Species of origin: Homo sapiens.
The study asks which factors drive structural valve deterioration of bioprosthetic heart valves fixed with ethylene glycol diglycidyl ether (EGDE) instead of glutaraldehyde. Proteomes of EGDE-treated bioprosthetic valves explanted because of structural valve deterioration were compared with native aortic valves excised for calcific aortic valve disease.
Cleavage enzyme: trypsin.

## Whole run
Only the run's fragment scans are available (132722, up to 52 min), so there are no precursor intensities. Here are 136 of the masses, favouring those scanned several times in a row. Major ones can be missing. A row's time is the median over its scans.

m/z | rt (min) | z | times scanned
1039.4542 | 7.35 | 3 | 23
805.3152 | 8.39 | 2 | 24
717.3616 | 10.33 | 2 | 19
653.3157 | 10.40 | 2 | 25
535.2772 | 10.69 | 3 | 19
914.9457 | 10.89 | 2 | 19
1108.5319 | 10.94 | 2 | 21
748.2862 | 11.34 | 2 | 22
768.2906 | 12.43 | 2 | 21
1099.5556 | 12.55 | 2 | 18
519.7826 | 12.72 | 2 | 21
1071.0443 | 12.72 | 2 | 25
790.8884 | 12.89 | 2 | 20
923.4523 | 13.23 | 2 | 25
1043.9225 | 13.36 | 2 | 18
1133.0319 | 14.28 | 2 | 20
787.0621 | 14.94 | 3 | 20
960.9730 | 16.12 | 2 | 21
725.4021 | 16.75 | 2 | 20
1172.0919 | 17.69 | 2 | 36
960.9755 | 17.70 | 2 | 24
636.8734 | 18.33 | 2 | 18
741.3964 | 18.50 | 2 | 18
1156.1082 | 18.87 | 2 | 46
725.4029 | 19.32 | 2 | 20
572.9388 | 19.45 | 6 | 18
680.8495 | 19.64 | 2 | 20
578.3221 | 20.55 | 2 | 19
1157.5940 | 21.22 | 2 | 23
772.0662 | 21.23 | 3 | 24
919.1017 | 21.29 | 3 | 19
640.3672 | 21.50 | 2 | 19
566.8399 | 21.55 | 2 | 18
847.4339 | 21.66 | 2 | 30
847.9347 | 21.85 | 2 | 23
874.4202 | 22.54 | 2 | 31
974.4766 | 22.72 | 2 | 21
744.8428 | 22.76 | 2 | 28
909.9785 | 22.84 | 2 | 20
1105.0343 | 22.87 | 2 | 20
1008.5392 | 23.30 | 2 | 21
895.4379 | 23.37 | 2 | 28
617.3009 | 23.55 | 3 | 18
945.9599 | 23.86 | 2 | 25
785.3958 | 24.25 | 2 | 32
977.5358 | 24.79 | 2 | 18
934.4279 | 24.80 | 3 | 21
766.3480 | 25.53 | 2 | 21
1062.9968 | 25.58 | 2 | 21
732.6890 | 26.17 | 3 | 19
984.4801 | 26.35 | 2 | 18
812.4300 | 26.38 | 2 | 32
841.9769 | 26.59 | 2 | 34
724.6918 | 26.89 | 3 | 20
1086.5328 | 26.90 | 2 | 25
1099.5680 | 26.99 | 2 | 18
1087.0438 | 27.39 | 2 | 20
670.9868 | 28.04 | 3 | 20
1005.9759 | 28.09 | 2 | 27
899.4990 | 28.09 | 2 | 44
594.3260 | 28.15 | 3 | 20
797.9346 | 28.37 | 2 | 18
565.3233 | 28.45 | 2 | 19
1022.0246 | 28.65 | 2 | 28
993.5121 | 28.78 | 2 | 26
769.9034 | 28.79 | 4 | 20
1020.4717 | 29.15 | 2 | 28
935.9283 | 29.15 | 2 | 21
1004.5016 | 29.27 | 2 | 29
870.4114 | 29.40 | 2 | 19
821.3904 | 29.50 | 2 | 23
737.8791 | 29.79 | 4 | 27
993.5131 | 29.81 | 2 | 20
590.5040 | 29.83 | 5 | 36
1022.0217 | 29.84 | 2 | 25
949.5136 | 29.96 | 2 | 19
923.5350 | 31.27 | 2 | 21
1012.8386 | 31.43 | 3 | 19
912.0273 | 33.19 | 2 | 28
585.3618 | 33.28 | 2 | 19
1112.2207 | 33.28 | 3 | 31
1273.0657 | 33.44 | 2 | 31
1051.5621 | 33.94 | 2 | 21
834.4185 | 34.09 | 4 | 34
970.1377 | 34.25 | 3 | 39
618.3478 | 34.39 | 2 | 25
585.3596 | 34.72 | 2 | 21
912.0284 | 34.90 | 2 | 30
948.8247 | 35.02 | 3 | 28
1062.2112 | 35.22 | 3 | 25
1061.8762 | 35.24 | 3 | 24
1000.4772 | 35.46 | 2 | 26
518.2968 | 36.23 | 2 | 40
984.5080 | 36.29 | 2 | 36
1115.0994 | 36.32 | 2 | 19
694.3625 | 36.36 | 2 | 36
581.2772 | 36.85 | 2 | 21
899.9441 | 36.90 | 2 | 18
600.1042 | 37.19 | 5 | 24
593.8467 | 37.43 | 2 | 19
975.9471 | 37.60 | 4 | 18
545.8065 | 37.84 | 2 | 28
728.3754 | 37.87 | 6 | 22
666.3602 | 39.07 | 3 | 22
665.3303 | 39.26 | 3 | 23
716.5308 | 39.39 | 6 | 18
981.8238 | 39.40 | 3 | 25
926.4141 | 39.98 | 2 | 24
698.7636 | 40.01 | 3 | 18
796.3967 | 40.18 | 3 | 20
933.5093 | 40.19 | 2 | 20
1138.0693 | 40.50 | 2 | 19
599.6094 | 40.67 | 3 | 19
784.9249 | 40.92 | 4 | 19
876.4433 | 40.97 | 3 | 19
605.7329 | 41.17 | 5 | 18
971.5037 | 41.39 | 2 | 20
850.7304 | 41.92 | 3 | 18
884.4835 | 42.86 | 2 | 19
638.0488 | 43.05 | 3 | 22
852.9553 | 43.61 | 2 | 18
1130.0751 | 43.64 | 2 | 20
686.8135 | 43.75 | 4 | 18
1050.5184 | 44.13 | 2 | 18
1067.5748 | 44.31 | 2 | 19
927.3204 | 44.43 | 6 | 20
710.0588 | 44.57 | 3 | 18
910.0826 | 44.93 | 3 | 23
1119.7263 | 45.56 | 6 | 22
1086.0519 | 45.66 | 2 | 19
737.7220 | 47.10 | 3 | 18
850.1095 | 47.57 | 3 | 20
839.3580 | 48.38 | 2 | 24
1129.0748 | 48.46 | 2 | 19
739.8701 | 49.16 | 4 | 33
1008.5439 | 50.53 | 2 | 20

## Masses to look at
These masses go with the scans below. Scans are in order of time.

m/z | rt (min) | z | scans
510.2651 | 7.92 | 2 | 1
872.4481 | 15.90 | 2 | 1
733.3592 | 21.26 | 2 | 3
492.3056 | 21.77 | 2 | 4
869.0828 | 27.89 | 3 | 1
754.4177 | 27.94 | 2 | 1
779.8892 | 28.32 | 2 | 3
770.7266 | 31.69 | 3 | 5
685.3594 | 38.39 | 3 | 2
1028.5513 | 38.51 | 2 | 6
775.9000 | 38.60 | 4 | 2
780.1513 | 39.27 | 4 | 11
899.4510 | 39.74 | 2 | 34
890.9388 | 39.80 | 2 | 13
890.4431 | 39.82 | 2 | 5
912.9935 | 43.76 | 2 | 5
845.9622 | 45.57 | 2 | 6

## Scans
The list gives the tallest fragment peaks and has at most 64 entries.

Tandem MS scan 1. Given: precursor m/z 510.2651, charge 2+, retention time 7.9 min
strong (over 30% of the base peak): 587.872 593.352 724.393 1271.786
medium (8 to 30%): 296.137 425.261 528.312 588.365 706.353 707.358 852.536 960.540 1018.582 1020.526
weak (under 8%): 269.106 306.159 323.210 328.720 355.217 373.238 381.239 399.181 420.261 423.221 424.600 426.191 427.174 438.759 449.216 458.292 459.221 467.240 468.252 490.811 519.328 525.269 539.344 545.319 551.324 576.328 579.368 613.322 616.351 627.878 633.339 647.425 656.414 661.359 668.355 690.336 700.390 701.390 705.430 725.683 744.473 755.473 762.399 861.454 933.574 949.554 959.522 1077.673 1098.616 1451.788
What each peak is: 296.137 is b3; 306.159 is int. PAH; 399.181 is a4; 425.261 is y3; 427.174 is b4; 576.328 is y5-NH3; 593.352 is y5; 707.358 is y6-NH3; 724.393 is y6; 861.454 is y7
Best candidate: SAHMPAHLR, probable

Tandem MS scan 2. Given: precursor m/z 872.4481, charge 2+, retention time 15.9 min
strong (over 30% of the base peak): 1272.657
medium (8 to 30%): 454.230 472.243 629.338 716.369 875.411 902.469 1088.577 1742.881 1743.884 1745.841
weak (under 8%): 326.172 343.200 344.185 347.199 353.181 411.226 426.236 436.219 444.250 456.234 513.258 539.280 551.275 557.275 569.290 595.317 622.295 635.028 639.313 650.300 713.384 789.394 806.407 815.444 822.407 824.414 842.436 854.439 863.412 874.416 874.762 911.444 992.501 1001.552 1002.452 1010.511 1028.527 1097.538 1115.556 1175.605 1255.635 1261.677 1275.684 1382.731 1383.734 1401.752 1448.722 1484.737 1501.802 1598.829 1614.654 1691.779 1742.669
What each peak is: 326.172 is b3-H2O; 343.200 is int. LTQ; 344.185 is b3; 347.199 is y3; 454.230 is b4-H2O; 472.243 is b4; 551.275 is b5-H2O; 569.290 is b5; 629.338 is y6; 716.369 is y7; 815.444 is y8; 824.414 is b8-H2O; 842.436 is b8; 902.469 is y9; 911.444 is b9-H2O; 1001.552 is y10; 1010.511 is b10-H2O; 1028.527 is b10; 1088.577 is y11; 1097.538 is b11-H2O; 1115.556 is b11; 1175.605 is y12; 1255.635 is y13-NH3; 1272.657 is y13; 1484.737 is y15-NH3; 1743.884 is p
Best candidate: ELTQPSSVSVSPGQTAR, confident

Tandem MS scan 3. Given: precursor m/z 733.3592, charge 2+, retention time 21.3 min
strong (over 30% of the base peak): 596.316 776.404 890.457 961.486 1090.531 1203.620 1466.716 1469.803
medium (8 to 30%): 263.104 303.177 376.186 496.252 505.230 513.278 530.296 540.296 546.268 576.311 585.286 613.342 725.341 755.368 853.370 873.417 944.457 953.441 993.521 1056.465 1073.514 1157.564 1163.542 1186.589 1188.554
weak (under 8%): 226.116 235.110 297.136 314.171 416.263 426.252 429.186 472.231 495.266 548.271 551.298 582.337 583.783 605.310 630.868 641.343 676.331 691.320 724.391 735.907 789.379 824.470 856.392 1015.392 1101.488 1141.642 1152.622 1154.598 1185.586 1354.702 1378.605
What each peak is: -
Best candidate: unidentified

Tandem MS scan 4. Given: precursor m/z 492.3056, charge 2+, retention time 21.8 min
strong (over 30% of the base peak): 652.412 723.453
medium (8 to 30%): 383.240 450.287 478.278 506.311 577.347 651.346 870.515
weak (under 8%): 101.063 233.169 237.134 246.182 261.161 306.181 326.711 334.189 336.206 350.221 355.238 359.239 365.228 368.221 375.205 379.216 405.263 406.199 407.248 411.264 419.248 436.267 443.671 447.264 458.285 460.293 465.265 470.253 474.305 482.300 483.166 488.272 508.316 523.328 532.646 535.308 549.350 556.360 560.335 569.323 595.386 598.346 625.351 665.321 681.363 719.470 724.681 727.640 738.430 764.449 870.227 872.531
What each peak is: 233.169 is a2; 237.134 is int. VH; 246.182 is y2; 261.161 is b2; 326.711 is y6²⁺; 350.221 is int. LVH; 365.228 is y3-H2O; 383.240 is y3; 419.248 is b8²⁺; 482.300 is y4; 595.386 is y5; 652.412 is y6; 723.453 is y7; 738.430 is b7; 870.515 is y8
Best candidate: LFAGLVHVK, confident

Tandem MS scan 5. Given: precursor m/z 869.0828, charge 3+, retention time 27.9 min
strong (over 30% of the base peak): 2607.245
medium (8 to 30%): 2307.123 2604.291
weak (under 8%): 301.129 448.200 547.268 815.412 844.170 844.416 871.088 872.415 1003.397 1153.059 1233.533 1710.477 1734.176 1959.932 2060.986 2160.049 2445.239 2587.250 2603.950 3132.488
What each peak is: 301.129 is b2; 448.200 is b3; 547.268 is b4; 1003.397 is y8; 1153.059 is y20²⁺
Best candidate: YHFVT(-h2o)PLTSM(ox)VVTKPEDNEDER, unlikely; alternatively YHFVTPLT(-h2o)SM(ox)VVTKPEDNEDER, unlikely; alternatively YHFVTPLTSM(ox)VVT(-h2o)KPEDNEDER, unlikely; alternatively YHFVTPLTS(-h2o)M(ox)VVTKPEDNEDER, unlikely
Too few site-determining ions to place the modification firmly.

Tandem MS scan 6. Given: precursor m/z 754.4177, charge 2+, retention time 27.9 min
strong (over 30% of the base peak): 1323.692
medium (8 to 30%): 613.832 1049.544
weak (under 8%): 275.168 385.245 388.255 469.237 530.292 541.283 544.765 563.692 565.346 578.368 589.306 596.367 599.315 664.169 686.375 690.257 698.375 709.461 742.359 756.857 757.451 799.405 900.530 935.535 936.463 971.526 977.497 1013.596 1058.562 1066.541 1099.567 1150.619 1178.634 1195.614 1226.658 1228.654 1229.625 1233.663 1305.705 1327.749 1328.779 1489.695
What each peak is: 275.168 is y2; 388.255 is y3; 613.832 is y11²⁺; 799.405 is b8; 971.526 is y8; 1058.562 is y9; 1226.658 is y11; 1233.663 is b12; 1305.705 is y12-H2O; 1323.692 is y12
Best candidate: IAPPASDFLAHIQK, confident

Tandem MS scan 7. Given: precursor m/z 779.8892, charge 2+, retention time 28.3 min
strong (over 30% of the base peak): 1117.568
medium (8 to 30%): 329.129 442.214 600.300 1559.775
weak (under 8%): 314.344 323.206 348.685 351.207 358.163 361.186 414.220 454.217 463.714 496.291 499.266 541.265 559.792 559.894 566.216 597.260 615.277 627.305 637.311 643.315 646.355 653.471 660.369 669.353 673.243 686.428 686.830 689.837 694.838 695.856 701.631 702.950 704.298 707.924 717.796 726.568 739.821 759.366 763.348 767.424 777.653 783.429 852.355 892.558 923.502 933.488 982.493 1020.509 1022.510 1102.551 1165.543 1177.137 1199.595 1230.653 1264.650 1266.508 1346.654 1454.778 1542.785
What each peak is: 329.129 is b3; 361.186 is y3; 414.220 is a4; 442.214 is b4; 686.830 is y12-H2O²⁺; 695.856 is y12²⁺; 933.488 is y8; 1020.509 is y9; 1117.568 is y10; 1230.653 is y11
Best candidate: PAC(cam)LPSPNYVVADR, probable

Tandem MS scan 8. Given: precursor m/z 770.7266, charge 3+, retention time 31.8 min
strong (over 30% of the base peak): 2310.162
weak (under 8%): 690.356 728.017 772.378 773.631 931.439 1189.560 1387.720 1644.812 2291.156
What each peak is: 1189.560 is y9; 1387.720 is b13; 1644.812 is b15; 2310.162 is p
Best candidate: LQGAHLTSILSHEEQMFVNR, possible

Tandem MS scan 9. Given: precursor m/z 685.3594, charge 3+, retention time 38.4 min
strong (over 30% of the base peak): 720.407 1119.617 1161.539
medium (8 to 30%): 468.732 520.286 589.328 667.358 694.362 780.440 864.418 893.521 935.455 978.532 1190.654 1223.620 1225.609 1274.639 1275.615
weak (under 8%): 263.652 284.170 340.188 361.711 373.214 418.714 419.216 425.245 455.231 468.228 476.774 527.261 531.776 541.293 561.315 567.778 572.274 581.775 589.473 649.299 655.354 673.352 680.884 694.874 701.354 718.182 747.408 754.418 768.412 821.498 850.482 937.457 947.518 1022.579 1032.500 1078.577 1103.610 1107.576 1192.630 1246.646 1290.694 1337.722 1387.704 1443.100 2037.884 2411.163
What each peak is: -
Best candidate: none found

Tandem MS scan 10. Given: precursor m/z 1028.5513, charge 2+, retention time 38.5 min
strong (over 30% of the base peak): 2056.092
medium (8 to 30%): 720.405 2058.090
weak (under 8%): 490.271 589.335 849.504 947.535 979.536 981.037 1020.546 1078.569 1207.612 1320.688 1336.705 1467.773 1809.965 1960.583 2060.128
What each peak is: 490.271 is b4; 589.335 is b5; 720.405 is y6; 947.535 is y8; 1078.569 is y9; 1207.612 is y10; 1320.688 is y11; 1336.705 is b11; 1467.773 is y12; 1809.965 is y15; 2056.092 is p
Best candidate: VFKDVFLEMNIPYSVVR, confident

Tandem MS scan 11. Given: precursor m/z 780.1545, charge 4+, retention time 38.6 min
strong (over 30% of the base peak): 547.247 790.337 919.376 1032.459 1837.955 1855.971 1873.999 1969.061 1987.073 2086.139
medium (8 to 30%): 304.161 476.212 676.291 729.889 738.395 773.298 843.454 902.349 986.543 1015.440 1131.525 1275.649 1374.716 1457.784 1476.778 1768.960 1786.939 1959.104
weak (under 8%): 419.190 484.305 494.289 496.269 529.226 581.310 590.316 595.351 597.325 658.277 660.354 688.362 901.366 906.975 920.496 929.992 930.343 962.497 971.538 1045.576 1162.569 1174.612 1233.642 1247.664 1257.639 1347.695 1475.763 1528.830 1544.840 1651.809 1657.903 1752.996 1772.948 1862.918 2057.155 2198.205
What each peak is: 304.161 is y2; 419.190 is y3; 476.212 is y4; 547.247 is y5; 658.277 is y6-H2O; 676.291 is y6; 738.395 is b13²⁺; 773.298 is y7-NH3; 790.337 is y7; 843.454 is b15²⁺; 901.366 is y8-H2O; 902.349 is y8-NH3; 919.376 is y8; 1015.440 is y9-NH3; 1032.459 is y9; 1131.525 is y10; 1162.569 is b10; 1247.664 is a11; 1257.639 is b11-H2O; 1275.649 is b11; 1374.716 is b12; 1475.763 is b13; 1768.960 is b16-H2O; 1786.939 is b16; 1855.971 is b17-H2O; 1873.999 is b17; 1969.061 is b18-H2O; 1987.073 is b18; 2086.139 is b19
Best candidate: SILQMSLDHHIVTPLTSLVIENEAGDER, confident

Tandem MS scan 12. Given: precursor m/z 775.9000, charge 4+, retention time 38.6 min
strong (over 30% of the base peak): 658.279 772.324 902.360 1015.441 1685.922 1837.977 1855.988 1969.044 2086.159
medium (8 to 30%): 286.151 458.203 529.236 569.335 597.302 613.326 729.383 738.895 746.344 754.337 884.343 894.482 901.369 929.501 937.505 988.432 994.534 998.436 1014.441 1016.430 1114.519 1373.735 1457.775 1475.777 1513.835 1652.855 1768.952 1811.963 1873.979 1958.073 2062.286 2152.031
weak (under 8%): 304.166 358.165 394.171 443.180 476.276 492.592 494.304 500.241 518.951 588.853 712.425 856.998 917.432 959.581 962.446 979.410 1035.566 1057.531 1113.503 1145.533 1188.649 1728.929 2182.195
What each peak is: 286.151 is y2-H2O; 304.166 is y2; 458.203 is y4-H2O; 492.592 is b13³⁺; 529.236 is y5-H2O; 658.279 is y6-H2O; 729.383 is b13-H2O²⁺; 884.343 is y8-H2O; 902.360 is y8; 937.505 is b17²⁺; 998.436 is y9-NH3; 1015.441 is y9; 1114.519 is y10; 1145.533 is b10-NH3; 1457.775 is b13-H2O; 1475.777 is b13; 1685.922 is b15; 1768.952 is b16-H2O; 1855.988 is b17-H2O; 1873.979 is b17; 1969.044 is b18-H2O; 2086.159 is b19; 2182.195 is b20-NH3
Best candidate: SILQMSLDHHIVTPLTSLVIEN(-nh3)EAGDER, unlikely

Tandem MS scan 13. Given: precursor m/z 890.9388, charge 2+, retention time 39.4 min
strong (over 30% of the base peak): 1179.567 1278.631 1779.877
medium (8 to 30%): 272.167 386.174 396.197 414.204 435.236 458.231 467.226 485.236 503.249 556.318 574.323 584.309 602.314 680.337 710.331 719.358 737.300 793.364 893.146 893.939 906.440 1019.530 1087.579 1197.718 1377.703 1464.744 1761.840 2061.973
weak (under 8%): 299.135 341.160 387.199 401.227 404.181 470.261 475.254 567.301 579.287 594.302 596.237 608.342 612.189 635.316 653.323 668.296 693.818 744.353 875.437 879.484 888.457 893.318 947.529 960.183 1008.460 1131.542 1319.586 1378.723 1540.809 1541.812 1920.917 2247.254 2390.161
What each peak is: 272.167 is y2; 299.135 is b4-H2O; 386.174 is b5-H2O; 404.181 is b5; 435.236 is y3; 475.254 is a6; 485.236 is b6-H2O; 503.249 is b6; 574.323 is a7; 584.309 is b7-H2O; 602.314 is b7; 793.364 is y6; 875.437 is b9; 906.440 is y7; 1019.530 is y8; 1179.567 is y9; 1278.631 is y10; 1377.703 is y11; 1464.744 is y12
Best candidate: SGTASVVC(cam)LLN(-nh3)NFYPR, unlikely; alternatively SGTASVVC(cam)LLNN(-nh3)FYPR, unlikely
Too few site-determining ions to place the modification firmly.

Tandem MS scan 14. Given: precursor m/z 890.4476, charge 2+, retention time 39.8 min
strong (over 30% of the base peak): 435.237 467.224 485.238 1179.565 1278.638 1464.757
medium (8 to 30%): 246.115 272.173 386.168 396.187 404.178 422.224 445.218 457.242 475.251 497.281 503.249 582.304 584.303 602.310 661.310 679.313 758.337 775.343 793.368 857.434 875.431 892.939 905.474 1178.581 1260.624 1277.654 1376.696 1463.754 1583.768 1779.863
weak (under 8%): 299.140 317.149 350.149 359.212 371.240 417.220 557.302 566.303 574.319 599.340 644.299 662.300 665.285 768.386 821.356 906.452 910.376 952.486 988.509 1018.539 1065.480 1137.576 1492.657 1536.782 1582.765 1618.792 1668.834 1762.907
What each peak is: -
Best candidate: unassigned

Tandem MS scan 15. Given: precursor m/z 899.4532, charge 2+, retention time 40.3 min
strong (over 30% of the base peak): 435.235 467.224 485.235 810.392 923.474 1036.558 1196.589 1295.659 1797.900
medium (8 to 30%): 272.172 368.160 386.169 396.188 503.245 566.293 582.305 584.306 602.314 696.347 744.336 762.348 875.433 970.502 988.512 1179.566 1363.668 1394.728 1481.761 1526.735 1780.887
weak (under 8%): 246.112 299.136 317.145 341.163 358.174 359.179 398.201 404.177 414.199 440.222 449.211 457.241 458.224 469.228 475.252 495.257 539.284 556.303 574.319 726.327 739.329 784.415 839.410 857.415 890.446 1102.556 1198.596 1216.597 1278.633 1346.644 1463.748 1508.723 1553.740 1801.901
What each peak is: 246.112 is b3; 272.172 is y2; 299.136 is b4-H2O; 317.145 is b4; 386.169 is b5-H2O; 404.177 is b5; 435.235 is y3; 475.252 is a6; 485.235 is b6-H2O; 503.245 is b6; 574.319 is a7; 582.305 is y4; 584.306 is b7-H2O; 602.314 is b7; 696.347 is y5; 744.336 is b8-H2O; 762.348 is b8; 810.392 is y6; 857.415 is b9-H2O; 875.433 is b9; 890.446 is p-H2O²⁺; 923.474 is y7; 970.502 is b10-H2O; 988.512 is b10; 1036.558 is y8; 1102.556 is b11; 1179.566 is y9-NH3; 1196.589 is y9; 1198.596 is b12-H2O; 1216.597 is b12; 1278.633 is y10-NH3; 1295.659 is y10; 1346.644 is b13-NH3; 1363.668 is b13; 1394.728 is y11; 1463.748 is y12-H2O; 1481.761 is y12; 1508.723 is b14-H2O; 1526.735 is b14; 1797.900 is p
Best candidate: SGTASVVC(cam)LLNNFYPR, confident

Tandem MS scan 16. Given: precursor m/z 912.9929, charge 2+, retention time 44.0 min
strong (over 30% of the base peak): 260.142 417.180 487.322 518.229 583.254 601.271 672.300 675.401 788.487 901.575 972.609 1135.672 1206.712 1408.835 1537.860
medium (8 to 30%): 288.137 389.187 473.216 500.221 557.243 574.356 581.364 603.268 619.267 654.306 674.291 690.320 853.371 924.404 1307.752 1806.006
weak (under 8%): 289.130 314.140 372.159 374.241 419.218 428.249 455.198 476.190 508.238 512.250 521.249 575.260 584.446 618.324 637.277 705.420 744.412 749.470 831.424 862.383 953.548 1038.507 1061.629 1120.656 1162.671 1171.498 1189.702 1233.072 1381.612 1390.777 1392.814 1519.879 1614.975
What each peak is: 260.142 is a2; 288.137 is b2; 374.241 is y3; 389.187 is a3; 417.180 is b3; 428.249 is int. SLNL; 487.322 is y4; 500.221 is b4-H2O; 518.229 is b4; 574.356 is y5; 601.271 is b5-H2O; 619.267 is b5; 672.300 is b6-H2O; 675.401 is y6; 690.320 is b6; 788.487 is y7; 853.371 is b7; 901.575 is y8; 924.404 is b8; 972.609 is y9; 1135.672 is y10; 1189.702 is y11-NH3; 1206.712 is y11; 1307.752 is y12; 1390.777 is y13-H2O; 1537.860 is y14
Best candidate: (cam)-MVETTAYALLTSLNLK, likely

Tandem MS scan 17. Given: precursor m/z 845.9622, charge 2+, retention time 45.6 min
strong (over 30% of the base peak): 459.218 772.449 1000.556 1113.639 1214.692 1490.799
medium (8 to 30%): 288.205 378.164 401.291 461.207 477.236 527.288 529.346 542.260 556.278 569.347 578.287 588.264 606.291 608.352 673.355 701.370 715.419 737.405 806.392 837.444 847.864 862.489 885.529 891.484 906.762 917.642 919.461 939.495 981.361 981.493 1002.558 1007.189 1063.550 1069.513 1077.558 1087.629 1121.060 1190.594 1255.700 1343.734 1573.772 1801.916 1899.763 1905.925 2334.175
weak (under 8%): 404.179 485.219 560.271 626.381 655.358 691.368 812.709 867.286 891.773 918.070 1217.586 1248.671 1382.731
What each peak is: 288.205 is y2; 378.164 is int. FET; 401.291 is y3; 459.218 is b4-H2O; 477.236 is b4; 529.346 is y4; 560.271 is b5-H2O; 578.287 is b5; 673.355 is b6-H2O; 691.368 is b6; 715.419 is y5; 772.449 is y6; 806.392 is b7; 837.444 is p-NH3²⁺; 885.529 is y7; 1000.556 is y8; 1113.639 is y9; 1214.692 is y10; 1343.734 is y11; 1490.799 is y12
Best candidate: TVFETLDIGWQLLR, confident

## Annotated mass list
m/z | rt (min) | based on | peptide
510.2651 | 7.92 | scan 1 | SAHMPAHLR
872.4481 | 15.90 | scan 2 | ELTQPSSVSVSPGQTAR
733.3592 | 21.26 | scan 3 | unlabelled
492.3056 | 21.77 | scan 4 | LFAGLVHVK
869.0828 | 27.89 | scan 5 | YHFVT(-h2o)PLTSM(ox)VVTKPEDNEDER (only a guess)
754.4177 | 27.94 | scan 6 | IAPPASDFLAHIQK
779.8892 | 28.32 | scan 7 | PAC(cam)LPSPNYVVADR
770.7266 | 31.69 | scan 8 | LQGAHLTSILSHEEQMFVNR (uncertain)
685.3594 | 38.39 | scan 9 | unlabelled
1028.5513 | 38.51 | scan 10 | VFKDVFLEMNIPYSVVR
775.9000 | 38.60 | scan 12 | SILQMSLDHHIVTPLTSLVIEN(-nh3)EAGDER (only a guess)
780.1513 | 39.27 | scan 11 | SILQMSLDHHIVTPLTSLVIENEAGDER
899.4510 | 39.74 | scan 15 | SGTASVVC(cam)LLNNFYPR
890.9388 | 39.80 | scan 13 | SGTASVVC(cam)LLN(-nh3)NFYPR (only a guess)
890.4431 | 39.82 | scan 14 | unlabelled
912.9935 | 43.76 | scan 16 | (cam)-MVETTAYALLTSLNLK (uncertain)
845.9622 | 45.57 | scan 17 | TVFETLDIGWQLLR